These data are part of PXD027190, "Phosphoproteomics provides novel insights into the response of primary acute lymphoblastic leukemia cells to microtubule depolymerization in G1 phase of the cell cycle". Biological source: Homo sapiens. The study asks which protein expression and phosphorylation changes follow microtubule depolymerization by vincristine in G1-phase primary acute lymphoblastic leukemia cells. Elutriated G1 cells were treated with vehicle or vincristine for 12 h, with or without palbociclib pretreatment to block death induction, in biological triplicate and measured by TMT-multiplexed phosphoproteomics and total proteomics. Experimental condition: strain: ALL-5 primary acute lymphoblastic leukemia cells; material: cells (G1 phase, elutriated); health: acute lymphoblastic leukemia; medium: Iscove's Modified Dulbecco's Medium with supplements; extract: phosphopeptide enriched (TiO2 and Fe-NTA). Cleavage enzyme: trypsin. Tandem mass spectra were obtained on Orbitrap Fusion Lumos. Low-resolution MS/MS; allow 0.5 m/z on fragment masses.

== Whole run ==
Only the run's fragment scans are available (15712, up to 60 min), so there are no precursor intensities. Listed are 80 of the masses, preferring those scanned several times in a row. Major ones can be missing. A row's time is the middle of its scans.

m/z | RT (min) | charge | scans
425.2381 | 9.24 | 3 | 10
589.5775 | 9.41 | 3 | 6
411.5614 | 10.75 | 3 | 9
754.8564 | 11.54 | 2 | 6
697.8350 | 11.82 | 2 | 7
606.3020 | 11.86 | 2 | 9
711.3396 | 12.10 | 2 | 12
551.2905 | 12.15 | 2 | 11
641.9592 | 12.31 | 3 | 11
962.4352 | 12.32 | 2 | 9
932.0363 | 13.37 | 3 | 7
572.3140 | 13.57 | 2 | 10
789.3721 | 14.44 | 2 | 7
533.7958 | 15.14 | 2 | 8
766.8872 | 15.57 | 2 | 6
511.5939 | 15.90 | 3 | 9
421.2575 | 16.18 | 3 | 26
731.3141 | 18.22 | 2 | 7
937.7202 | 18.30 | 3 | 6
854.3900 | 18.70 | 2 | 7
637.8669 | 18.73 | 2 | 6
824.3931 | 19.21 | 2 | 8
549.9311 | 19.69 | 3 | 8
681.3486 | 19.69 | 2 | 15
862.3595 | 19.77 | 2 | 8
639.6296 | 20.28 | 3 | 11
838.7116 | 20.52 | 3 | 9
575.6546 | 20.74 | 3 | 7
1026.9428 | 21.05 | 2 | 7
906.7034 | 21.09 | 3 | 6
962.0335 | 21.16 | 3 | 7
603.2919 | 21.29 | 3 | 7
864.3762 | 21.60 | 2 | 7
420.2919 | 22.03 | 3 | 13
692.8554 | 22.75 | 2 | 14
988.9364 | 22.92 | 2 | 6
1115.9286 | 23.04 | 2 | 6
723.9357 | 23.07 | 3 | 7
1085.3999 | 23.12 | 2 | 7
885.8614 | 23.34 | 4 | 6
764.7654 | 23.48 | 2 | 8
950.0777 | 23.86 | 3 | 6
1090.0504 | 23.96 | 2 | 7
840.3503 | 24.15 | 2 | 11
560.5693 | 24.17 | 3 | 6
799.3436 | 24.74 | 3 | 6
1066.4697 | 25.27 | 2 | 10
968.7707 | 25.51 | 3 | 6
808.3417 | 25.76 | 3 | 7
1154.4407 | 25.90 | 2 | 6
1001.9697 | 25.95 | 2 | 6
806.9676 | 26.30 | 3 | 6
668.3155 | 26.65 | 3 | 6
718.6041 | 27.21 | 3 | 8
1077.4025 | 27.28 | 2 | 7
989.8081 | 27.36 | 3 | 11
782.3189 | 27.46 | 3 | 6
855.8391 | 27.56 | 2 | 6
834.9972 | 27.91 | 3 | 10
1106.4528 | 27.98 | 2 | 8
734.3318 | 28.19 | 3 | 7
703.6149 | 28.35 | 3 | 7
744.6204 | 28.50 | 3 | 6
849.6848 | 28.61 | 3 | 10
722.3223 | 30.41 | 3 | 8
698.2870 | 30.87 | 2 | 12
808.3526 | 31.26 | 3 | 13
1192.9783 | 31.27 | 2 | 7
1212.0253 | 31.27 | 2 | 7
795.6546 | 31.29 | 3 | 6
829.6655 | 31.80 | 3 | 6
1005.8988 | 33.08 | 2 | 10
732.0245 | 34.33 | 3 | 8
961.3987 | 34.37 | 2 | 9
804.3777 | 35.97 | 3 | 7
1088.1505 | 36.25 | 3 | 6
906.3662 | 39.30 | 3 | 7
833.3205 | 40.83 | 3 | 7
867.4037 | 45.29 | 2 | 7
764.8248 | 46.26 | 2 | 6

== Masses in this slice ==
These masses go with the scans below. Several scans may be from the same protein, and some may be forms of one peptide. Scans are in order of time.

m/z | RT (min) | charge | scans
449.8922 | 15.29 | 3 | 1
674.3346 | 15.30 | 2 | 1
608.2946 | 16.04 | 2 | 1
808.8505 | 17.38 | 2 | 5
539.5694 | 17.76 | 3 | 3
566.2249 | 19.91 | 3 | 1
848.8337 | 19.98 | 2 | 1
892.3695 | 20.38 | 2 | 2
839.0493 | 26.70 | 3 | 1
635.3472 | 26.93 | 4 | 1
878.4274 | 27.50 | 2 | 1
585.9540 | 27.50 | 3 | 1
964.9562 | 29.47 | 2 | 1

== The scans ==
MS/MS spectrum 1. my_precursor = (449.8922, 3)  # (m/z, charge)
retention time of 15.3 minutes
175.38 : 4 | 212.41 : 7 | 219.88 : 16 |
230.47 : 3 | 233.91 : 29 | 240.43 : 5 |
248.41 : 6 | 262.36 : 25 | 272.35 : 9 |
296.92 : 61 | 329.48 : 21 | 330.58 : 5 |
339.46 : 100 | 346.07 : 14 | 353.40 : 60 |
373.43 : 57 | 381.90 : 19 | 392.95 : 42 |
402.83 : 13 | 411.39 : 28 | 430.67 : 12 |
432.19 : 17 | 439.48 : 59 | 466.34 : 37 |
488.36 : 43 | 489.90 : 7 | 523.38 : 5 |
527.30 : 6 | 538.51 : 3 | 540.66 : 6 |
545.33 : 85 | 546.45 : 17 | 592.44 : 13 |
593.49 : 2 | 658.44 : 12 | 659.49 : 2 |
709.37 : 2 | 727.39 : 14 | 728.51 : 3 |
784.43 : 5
Top candidate: [TMT6plex]-VHGS[Phospho]LGDTPR, 99%
Matched peaks: 175.38 is y1, 272.35 is y2, 373.43 is y3, 488.36 is y4, 545.33 is y5, 658.44 is y6, 329.48 is b1, 466.34 is b2, 233.91 is b2^2, 523.38 is b3, 262.36 is b3^2, 346.07 is b4^2, 430.67 is b6^2, 527.30 is y5-18, 727.39 is y7-98, 784.43 is y8-98, 392.95 is y8-98^2, 592.44 is b4-98, 296.92 is b4-98^2, 353.40 is b5-98^2, 381.90 is b6-98^2, 439.48 is b7-98^2, 489.90 is b8-98^2, 538.51 is b9-98^2, 546.45 is y5 13C, 593.49 is b4-98 13C, 659.49 is y6 13C, 728.51 is y7-98 13C

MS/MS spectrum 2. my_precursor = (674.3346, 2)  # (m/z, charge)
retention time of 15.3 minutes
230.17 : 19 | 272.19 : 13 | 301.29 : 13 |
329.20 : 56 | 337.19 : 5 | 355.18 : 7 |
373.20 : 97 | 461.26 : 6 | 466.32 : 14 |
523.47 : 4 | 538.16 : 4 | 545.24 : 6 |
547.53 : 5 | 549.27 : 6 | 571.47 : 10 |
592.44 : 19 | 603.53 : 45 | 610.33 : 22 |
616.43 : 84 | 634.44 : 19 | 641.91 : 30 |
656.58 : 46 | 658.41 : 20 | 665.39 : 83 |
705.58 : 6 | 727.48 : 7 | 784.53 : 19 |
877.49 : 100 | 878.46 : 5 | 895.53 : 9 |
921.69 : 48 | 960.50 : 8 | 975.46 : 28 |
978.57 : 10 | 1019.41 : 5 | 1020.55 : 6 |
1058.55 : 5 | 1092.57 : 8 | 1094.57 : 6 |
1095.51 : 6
The same neutral mass as scan 1, in a different charge state and at about the same time. Recurring here: that scan's b1, b2, b3, y2, y3, y5 and y6.
Top candidate: [TMT6plex]-VHGS[Phospho]LGDTPR, 98%
Matched peaks: 272.19 is y2, 373.20 is y3, 545.24 is y5, 658.41 is y6, 1019.41 is y9, 329.20 is b1, 466.32 is b2, 523.47 is b3, 975.46 is b7, 355.18 is y3-18, 727.48 is y7-98, 784.53 is y8-98, 461.26 is y9-98^2, 592.44 is b4-98, 705.58 is b5-98, 877.49 is b7-98, 978.57 is b8-98, 1058.55 is b8-18, 301.29 is a1, 665.39 is precursor-18^2, 878.46 is b7-98 13C

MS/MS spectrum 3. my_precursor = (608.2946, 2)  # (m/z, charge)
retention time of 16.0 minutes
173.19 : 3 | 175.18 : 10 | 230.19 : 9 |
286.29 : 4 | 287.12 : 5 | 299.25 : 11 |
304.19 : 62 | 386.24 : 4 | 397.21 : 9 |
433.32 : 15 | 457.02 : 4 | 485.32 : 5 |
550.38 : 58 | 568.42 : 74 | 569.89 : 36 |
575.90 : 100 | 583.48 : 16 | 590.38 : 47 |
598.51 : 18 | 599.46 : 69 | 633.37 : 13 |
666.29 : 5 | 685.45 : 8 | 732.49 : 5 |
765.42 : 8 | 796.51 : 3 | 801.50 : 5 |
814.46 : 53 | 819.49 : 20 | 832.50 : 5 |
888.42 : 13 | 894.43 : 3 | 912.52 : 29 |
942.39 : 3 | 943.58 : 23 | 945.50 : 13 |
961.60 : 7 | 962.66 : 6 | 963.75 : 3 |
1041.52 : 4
Top candidate: [TMT6plex]-S[Phospho]SVTVEER, 98%
Matched peaks: 175.18 is y1, 304.19 is y2, 433.32 is y3, 633.37 is y5, 732.49 is y6, 819.49 is y7, 397.21 is b1, 583.48 is b3, 912.52 is b6, 1041.52 is b7, 286.29 is y2-18, 287.12 is y2-17, 801.50 is y7-18, 386.24 is b2-98, 485.32 is b3-98, 666.29 is b4-18, 685.45 is b5-98, 765.42 is b5-18, 814.46 is b6-98, 894.43 is b6-18, 943.58 is b7-98, 599.46 is precursor-18^2

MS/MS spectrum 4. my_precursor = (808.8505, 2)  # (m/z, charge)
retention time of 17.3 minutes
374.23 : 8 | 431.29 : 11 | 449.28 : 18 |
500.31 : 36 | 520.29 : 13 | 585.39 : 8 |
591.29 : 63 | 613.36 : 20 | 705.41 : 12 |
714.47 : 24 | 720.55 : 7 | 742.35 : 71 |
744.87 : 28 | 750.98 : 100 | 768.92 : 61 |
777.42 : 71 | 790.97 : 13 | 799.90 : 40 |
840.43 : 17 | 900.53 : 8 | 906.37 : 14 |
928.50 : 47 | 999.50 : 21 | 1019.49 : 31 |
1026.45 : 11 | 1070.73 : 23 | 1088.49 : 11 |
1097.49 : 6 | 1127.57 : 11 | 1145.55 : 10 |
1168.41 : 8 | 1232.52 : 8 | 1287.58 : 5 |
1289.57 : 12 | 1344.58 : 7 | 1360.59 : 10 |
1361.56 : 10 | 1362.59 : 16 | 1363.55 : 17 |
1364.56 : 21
Top candidate: [TMT6plex]-GSGS[Phospho]LEGEAAGC[Carbamidomethyl]GR, 98%
Matched peaks: 449.28 is y4, 520.29 is y5, 591.29 is y6, 720.55 is y7, 777.42 is y8, 906.37 is y9, 1019.49 is y10, 374.23 is b2, 431.29 is b3, 840.43 is b6, 1026.45 is b8, 1097.49 is b9, 1088.49 is y11-98, 1145.55 is y12-98, 1232.52 is y13-98, 500.31 is b4-98, 613.36 is b5-98, 742.35 is b6-98, 928.50 is b8-98, 999.50 is b9-98, 1127.57 is b11-98, 1287.58 is b12-98, 1344.58 is b13-98, 799.90 is precursor-18^2

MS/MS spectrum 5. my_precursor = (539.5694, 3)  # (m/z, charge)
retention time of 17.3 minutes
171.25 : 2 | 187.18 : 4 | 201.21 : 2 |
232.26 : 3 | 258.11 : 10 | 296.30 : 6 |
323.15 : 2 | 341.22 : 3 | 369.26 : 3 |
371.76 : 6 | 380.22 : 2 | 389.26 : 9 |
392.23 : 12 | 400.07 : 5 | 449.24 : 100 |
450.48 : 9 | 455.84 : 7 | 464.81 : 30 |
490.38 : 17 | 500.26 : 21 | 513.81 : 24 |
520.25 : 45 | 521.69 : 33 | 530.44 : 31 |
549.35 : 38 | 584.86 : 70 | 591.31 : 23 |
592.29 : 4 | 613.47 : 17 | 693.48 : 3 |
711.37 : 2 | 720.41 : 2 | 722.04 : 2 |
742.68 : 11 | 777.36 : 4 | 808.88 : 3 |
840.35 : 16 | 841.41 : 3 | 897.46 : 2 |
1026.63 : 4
The same neutral mass as scan 4, at another charge and at about the same time. Shared peaks include that scan's b6, b8, y4, y5, y6, y7 and y8.
Top candidate: [TMT6plex]-GSGS[Phospho]LEGEAAGC[Carbamidomethyl]GR, 60% / [TMT6plex]-GS[Phospho]GSLEGEAAGC[Carbamidomethyl]GR, 35%
Same sequence; the site is what is uncertain.
Matched peaks (top candidate): 232.26 is y2, 392.23 is y3, 449.24 is y4, 520.25 is y5, 591.31 is y6, 296.30 is y6^2, 720.41 is y7, 777.36 is y8, 389.26 is y8^2, 711.37 is b5, 840.35 is b6, 897.46 is b7, 1026.63 is b8, 513.81 is b8^2, 549.35 is b9^2, 584.86 is b10^2, 380.22 is y8-18^2, 371.76 is b6-98^2, 464.81 is b8-98^2, 500.26 is b9-98^2 or b4-98, 592.29 is y6 13C, 841.41 is b6 13C

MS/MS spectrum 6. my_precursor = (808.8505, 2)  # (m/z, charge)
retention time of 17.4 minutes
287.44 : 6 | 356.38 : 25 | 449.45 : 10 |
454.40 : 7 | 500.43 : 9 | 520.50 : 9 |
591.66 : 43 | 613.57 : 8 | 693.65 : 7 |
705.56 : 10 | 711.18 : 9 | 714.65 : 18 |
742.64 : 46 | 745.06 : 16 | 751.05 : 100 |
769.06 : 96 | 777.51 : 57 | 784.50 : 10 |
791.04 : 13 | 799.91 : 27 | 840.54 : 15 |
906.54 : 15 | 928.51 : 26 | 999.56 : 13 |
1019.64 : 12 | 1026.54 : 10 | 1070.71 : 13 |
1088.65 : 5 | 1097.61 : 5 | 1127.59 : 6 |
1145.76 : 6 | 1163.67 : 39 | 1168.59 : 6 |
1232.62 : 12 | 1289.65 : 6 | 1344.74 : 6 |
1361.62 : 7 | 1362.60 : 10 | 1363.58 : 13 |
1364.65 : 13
Same precursor as scan 4 and at about the same time. A modification may sit on another residue here, which would move the fragments between the two sites. Recurring here: that scan's b8, b9, y4, y5, y6, y8, y9 and y10.
Top candidate: [TMT6plex]-GS[Phospho]GSLEGEAAGC[Carbamidomethyl]GR, 55% / [TMT6plex]-GSGS[Phospho]LEGEAAGC[Carbamidomethyl]GR, 40%
Same sequence; the site is what is uncertain.
Matched peaks (top candidate): 449.45 is y4, 520.50 is y5, 591.66 is y6, 777.51 is y8, 906.54 is y9, 1019.64 is y10, 1163.67 is y12, 287.44 is b1, 454.40 is b2, 840.54 is b6, 1026.54 is b8, 1097.61 is b9, 1168.59 is b10, 1088.65 is y11-18, 1145.76 is y12-18, 1232.62 is y13-98, 356.38 is b2-98, 500.43 is b4-98, 613.57 is b5-98, 742.64 is b6-98, 928.51 is b8-98, 999.56 is b9-98, 1070.71 is b10-98, 1127.59 is b11-98, 1344.74 is b13-98, 799.91 is precursor-18^2

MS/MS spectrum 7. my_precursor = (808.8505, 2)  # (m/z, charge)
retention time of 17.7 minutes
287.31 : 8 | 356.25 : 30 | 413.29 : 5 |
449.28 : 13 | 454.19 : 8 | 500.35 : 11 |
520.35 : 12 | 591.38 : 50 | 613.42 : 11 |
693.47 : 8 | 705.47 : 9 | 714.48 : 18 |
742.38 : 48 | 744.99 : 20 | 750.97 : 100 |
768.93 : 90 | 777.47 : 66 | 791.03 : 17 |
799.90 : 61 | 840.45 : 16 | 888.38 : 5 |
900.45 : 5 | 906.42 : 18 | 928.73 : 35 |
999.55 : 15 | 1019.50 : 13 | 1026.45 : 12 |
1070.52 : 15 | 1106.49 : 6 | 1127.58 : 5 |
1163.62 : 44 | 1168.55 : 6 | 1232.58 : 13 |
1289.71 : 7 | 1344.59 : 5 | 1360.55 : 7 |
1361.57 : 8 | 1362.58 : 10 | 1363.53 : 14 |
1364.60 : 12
Same precursor as scan 4 and at about the same time. A modification may sit on another residue here, which would move the fragments between the two sites. The peaks in common include scan 4's b6, b8, y4, y5, y6, y8, y9 and y10.
Top candidate: [TMT6plex]-GS[Phospho]GSLEGEAAGC[Carbamidomethyl]GR, 95%
Matched peaks: 449.28 is y4, 520.35 is y5, 591.38 is y6, 777.47 is y8, 906.42 is y9, 1019.50 is y10, 1106.49 is y11, 1163.62 is y12, 287.31 is b1, 454.19 is b2, 840.45 is b6, 1026.45 is b8, 1168.55 is b10, 888.38 is y9-18, 1232.58 is y13-98, 356.25 is b2-98, 413.29 is b3-98, 500.35 is b4-98, 613.42 is b5-98, 693.47 is b5-18, 742.38 is b6-98, 999.55 is b9-98, 1070.52 is b10-98, 1127.58 is b11-98, 1344.59 is b13-98, 799.90 is precursor-18^2

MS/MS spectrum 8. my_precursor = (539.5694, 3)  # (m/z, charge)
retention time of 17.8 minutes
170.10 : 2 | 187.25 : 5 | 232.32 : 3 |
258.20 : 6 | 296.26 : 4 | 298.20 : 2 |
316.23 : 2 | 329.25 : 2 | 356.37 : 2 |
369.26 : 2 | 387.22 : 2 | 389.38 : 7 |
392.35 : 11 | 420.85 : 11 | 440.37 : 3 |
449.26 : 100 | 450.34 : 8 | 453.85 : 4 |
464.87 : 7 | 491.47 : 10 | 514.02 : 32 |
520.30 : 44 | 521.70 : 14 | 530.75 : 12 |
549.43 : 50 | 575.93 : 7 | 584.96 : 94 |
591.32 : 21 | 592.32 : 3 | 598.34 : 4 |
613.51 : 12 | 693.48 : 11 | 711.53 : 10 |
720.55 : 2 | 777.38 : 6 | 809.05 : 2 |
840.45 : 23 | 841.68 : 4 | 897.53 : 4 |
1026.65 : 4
Same neutral mass as scan 4, at another charge and at about the same time. The peaks in common include that scan's b6, y4, y5, y6 and y8.
Top candidate: [TMT6plex]-GSGS[Phospho]LEGEAAGC[Carbamidomethyl]GR, 55% / [TMT6plex]-GS[Phospho]GSLEGEAAGC[Carbamidomethyl]GR, 40%
Same sequence; the site is what is uncertain.
Matched peaks (top candidate): 232.32 is y2, 392.35 is y3, 449.26 is y4, 520.30 is y5, 591.32 is y6, 296.26 is y6^2, 777.38 is y8, 389.38 is y8^2, 453.85 is y9^2, 598.34 is b4, 711.53 is b5, 840.45 is b6, 420.85 is b6^2, 897.53 is b7, 514.02 is b8^2, 549.43 is b9^2, 584.96 is b10^2, 440.37 is b7-18^2, 464.87 is b8-98^2, 575.93 is b10-18^2, 693.48 is b12^2 or b5-18, 450.34 is y4 13C, 592.32 is y6 13C

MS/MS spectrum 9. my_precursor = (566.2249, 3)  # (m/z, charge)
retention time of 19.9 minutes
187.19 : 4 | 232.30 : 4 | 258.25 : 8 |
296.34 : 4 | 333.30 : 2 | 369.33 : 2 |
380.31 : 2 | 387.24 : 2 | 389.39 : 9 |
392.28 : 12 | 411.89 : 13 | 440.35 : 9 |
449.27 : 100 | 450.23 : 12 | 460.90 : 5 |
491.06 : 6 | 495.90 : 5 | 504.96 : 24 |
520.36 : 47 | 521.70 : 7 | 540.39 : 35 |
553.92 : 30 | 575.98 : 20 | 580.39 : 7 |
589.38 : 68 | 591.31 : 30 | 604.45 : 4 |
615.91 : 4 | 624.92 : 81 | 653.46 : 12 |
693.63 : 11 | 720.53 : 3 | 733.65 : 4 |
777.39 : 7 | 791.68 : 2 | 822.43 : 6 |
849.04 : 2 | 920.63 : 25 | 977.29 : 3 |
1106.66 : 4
Compared with scan 4, the neutral mass is about 79.97 Da heavier. Recurring here: that scan's y4, y5, y6, y7 and y8. Moved by the same mass: scan 4's b8 to 1106.66.
Top candidate: [TMT6plex]-GS[Phospho]GS[Phospho]LEGEAAGC[Carbamidomethyl]GR, 99%
Matched peaks: 232.30 is y2, 392.28 is y3, 449.27 is y4, 520.36 is y5, 591.31 is y6, 296.34 is y6^2, 720.53 is y7, 777.39 is y8, 389.39 is y8^2, 977.29 is b7, 1106.66 is b8, 553.92 is b8^2, 589.38 is b9^2, 624.92 is b10^2, 653.46 is b11^2, 822.43 is b6-98, 411.89 is b6-98^2, 440.35 is b7-98^2, 504.96 is b8-98^2, 540.39 is b9-98^2, 575.98 is b10-98^2, 615.91 is b10-18^2, 604.45 is b11-98^2, 450.23 is y4 13C

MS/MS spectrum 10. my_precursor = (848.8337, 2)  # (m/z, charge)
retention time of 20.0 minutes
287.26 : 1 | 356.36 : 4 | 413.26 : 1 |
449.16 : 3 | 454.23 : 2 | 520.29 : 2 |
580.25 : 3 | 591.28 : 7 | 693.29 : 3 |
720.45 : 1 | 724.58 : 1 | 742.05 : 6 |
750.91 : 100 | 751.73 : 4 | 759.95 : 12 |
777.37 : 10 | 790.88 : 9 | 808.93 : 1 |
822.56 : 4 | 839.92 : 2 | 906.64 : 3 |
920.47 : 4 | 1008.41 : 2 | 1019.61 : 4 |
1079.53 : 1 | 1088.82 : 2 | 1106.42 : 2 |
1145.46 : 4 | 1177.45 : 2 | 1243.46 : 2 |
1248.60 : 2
Same neutral mass as scan 9, in a different charge state and at about the same time. The peaks in common include scan 9's b8, y4, y5, y6 and y8.
Top candidate: [TMT6plex]-GS[Phospho]GS[Phospho]LEGEAAGC[Carbamidomethyl]GR, 99%
Matched peaks: 449.16 is y4, 520.29 is y5, 591.28 is y6, 777.37 is y8, 1019.61 is y10, 287.26 is b1, 454.23 is b2, 920.47 is b6, 1106.42 is b8, 1177.45 is b9, 1248.60 is b10, 1145.46 is y12-98, 356.36 is b2-98, 413.26 is b3-98, 580.25 is b4-98, 693.29 is b5-98, 822.56 is b6-98, 1008.41 is b8-98, 1079.53 is b9-98, 839.92 is precursor-18^2

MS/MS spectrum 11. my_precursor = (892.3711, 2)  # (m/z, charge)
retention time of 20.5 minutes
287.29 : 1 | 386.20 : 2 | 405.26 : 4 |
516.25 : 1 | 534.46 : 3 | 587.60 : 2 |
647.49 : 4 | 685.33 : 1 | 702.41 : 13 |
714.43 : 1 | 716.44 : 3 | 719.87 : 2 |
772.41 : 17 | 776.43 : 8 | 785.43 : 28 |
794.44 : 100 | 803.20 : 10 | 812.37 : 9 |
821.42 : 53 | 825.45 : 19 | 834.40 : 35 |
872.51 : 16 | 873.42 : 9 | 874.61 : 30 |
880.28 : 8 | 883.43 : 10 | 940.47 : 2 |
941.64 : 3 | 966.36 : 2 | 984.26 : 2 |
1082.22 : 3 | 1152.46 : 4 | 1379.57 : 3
Top candidate: [TMT6plex]-GVSNDTS[Phospho]S[Phospho]LETER, 75% / [TMT6plex]-GVSNDT[Phospho]SS[Phospho]LETER, 20%
Same sequence; the site is what is uncertain.
Matched peaks (top candidate): 405.26 is y3, 534.46 is y4, 647.49 is y5, 1082.22 is y8, 587.60 is b4, 702.41 is b5, 803.20 is b6, 1379.57 is b10, 516.25 is y4-18, 716.44 is y6-98, 984.26 is y8-98, 685.33 is b5-17, 785.43 is b6-18, 872.51 is b7-98, 1152.46 is b9-98, 873.42 is b7-98 13C

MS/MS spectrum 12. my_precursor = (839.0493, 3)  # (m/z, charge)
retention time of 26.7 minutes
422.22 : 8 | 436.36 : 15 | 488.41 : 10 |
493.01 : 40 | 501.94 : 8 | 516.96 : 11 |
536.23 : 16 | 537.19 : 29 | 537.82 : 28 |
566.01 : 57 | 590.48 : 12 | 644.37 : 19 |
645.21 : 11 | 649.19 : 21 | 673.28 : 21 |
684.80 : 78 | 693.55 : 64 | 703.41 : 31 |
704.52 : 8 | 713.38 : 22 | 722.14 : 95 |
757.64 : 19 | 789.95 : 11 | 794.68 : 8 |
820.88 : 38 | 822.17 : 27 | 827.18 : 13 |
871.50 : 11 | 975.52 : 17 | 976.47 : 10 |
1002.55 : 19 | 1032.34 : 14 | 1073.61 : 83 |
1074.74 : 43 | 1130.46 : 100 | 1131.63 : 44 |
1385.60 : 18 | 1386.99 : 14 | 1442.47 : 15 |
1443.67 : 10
Top candidate: [TMT6plex]-ASSDIVSLAGPS[Phospho]AGPGSSEGGC[Carbamidomethyl]SR, 75% / [TMT6plex]-ASSDIVSLAGPSAGPGSS[Phospho]EGGC[Carbamidomethyl]SR, 5% / [TMT6plex]-ASSDIVSLAGPSAGPGS[Phospho]SEGGC[Carbamidomethyl]SR, 5%
Same sequence; the site is what is uncertain.
Matched peaks (top candidate): 422.22 is y3, 536.23 is y5, 1385.60 is y14, 693.55 is y14^2, 1442.47 is y15, 722.14 is y15^2, 757.64 is y16^2, 703.41 is b5, 1002.55 is b8, 501.94 is b8^2, 1073.61 is b9, 566.01 is b10^2, 1032.34 is y11-18, 644.37 is y14-98^2, 673.28 is y15-98^2, 871.50 is b7-18, 649.19 is b12-98^2, 789.95 is b16-98^2, 704.52 is b5 13C, 1074.74 is b9 13C

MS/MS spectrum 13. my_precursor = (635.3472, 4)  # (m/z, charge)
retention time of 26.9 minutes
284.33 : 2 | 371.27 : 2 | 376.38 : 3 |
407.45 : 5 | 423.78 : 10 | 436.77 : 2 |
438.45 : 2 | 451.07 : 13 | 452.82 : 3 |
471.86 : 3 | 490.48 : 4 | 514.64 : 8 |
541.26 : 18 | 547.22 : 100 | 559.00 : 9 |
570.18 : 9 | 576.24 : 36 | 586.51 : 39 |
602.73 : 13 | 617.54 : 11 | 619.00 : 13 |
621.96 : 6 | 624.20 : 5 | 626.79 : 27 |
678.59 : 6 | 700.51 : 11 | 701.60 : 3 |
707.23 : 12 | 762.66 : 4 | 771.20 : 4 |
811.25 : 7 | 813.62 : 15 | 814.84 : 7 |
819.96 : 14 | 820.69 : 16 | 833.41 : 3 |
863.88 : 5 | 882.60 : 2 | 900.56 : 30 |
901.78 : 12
Top candidate: [TMT6plex]-IEEVLSPEGS[Phospho]PSK[TMT6plex]SPSK[TMT6plex], 45% / [TMT6plex]-IEEVLSPEGSPSK[TMT6plex]S[Phospho]PSK[TMT6plex], 40% / [TMT6plex]-IEEVLSPEGSPSK[TMT6plex]SPS[Phospho]K[TMT6plex], 10%
Same sequence; the site is what is uncertain.
Matched peaks (top candidate): 376.38 is y1, 678.59 is y8^2, 452.82 is y8^3, 707.23 is y9^2, 471.86 is y9^3, 819.96 is y11^2, 547.22 is y11^3, 576.24 is y12^3, 700.51 is b4, 813.62 is b5, 900.56 is b6, 762.66 is y10-18^2, 771.20 is y11-98^2, 882.60 is b6-18, 626.79 is b10-98^2, 701.60 is b4 13C

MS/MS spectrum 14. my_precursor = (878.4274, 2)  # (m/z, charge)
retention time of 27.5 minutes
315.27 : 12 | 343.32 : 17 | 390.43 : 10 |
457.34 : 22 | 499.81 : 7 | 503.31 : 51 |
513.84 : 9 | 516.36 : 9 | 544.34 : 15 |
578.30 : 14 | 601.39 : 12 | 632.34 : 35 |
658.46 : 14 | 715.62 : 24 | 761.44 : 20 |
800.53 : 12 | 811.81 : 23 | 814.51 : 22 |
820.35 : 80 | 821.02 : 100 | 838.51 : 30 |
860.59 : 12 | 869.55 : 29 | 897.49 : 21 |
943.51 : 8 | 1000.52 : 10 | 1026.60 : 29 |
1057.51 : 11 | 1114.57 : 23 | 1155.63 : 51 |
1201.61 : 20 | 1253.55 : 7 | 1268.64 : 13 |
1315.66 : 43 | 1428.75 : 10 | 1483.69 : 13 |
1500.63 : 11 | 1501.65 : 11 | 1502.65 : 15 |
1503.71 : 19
Top candidate: [TMT6plex]-LNSGGGLS[Phospho]EELGSAR, 99%
Matched peaks: 390.43 is y4, 503.31 is y5, 632.34 is y6, 761.44 is y7, 578.30 is y11^2, 343.32 is b1, 457.34 is b2, 544.34 is b3, 601.39 is b4, 658.46 is b5, 715.62 is b6, 1253.55 is b10, 943.51 is y9-98, 1000.52 is y10-98, 1057.51 is y11-98, 1114.57 is y12-98, 1201.61 is y13-98, 1315.66 is y14-98, 897.49 is b8-98, 1026.60 is b9-98, 1268.64 is b11-98, 1483.69 is b14-98, 516.36 is a3, 800.53 is a7, 315.27 is a1 or y3-18, 1155.63 is y11 or b10-98, 869.55 is precursor-18^2

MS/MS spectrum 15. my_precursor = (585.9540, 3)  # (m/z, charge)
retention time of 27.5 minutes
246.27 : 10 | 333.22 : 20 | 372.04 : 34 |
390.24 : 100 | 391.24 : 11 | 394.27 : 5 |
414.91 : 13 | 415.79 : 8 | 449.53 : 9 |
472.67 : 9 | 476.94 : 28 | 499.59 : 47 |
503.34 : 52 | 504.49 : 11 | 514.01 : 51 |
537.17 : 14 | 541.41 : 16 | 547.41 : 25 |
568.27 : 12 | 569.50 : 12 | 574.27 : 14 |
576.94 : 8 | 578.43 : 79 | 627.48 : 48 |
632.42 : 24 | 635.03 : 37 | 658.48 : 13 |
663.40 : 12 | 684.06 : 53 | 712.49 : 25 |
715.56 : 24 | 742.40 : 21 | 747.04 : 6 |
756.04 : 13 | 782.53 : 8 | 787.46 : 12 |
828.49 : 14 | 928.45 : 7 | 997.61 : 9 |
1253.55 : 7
The same neutral mass as scan 14, in a different charge state and at about the same time. The peaks in common include scan 14's b6, b10, y4, y5, y6 and y11^2.
Top candidate: [TMT6plex]-LNSGGGLS[Phospho]EELGSAR, 99%
Matched peaks: 246.27 is y2, 333.22 is y3, 390.24 is y4, 503.34 is y5, 632.42 is y6, 928.45 is y8, 578.43 is y11^2, 715.56 is b6, 828.49 is b7, 414.91 is b7^2, 1253.55 is b10, 627.48 is b10^2, 684.06 is b11^2, 712.49 is b12^2, 756.04 is b13^2, 569.50 is y11-18^2, 449.53 is b8-98^2, 514.01 is b9-98^2, 635.03 is b11-98^2, 663.40 is b12-98^2, 747.04 is b13-18^2, 742.40 is b14-98^2, 782.53 is b14-18^2, 658.48 is b5 or y14-98^2, 391.24 is y4 13C, 504.49 is y5 13C

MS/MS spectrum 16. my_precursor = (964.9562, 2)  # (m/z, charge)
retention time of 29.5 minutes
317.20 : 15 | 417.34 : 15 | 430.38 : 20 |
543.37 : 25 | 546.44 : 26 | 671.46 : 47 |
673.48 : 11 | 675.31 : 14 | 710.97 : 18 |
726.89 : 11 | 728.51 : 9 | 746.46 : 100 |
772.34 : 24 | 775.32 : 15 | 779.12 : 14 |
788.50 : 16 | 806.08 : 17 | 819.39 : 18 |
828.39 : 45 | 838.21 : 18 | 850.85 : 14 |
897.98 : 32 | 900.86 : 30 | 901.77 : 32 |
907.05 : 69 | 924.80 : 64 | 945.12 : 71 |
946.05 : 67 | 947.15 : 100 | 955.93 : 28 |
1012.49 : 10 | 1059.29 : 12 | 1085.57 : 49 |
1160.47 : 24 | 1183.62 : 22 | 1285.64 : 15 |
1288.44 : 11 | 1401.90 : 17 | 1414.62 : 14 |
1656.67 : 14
Top candidate: [TMT6plex]-SLLQTES[Phospho]DAEELER, 98%
Matched peaks: 417.34 is y3, 546.44 is y4, 675.31 is y5, 746.46 is y6, 317.20 is b1, 430.38 is b2, 543.37 is b3, 671.46 is b4, 772.34 is b5, 901.77 is b6, 1183.62 is b8, 728.51 is y6-18, 1160.47 is y10-98, 1401.90 is y12-98, 1085.57 is b8-98, 1285.64 is b10-98, 1414.62 is b11-98, 955.93 is precursor-18^2

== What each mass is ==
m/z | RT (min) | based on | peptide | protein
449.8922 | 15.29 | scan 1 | [TMT6plex]-VHGS[Phospho]LGDTPR | EHMT2
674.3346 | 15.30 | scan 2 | [TMT6plex]-VHGS[Phospho]LGDTPR | EHMT2
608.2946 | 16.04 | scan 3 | [TMT6plex]-S[Phospho]SVTVEER | FAM110A
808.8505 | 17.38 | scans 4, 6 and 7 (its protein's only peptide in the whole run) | [TMT6plex]-GSGS[Phospho]LEGEAAGC[Carbamidomethyl]GR | ARHGAP30 (rests on one peptide)
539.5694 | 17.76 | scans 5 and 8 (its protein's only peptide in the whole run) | [TMT6plex]-GSGS[Phospho]LEGEAAGC[Carbamidomethyl]GR (site uncertain) | ARHGAP30 (rests on one peptide)
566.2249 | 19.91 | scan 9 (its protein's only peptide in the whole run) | [TMT6plex]-GS[Phospho]GS[Phospho]LEGEAAGC[Carbamidomethyl]GR | ARHGAP30 (rests on one peptide)
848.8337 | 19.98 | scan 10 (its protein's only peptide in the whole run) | [TMT6plex]-GS[Phospho]GS[Phospho]LEGEAAGC[Carbamidomethyl]GR | ARHGAP30 (rests on one peptide)
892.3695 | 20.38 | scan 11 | [TMT6plex]-GVSNDTS[Phospho]S[Phospho]LETER (site uncertain) | EHMT2
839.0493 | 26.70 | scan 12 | [TMT6plex]-ASSDIVSLAGPS[Phospho]AGPGSSEGGC[Carbamidomethyl]SR (site uncertain) | FAM110A
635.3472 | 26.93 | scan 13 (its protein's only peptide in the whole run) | [TMT6plex]-IEEVLSPEGS[Phospho]PSK[TMT6plex]SPSK[TMT6plex] (site uncertain) | ADD3 (rests on one peptide)
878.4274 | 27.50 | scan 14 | [TMT6plex]-LNSGGGLS[Phospho]EELGSAR | EHMT2
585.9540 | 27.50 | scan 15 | [TMT6plex]-LNSGGGLS[Phospho]EELGSAR | EHMT2
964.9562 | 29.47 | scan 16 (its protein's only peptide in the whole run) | [TMT6plex]-SLLQTES[Phospho]DAEELER | CNTRL (rests on one peptide)

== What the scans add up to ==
- Scans 1, 2, 11, 14 and 15: 3 peptides of Histone-lysine N-methyltransferase EHMT2 (EHMT2, Q96KQ7). These scans cover residues 37-46, 230-244 and 406-418 of its 1210 residues.
- Scans 3 and 12: 2 peptides of Protein FAM110A (FAM110A, Q9BQ89). These scans cover residues 227-250 and 252-259 of its 295 residues.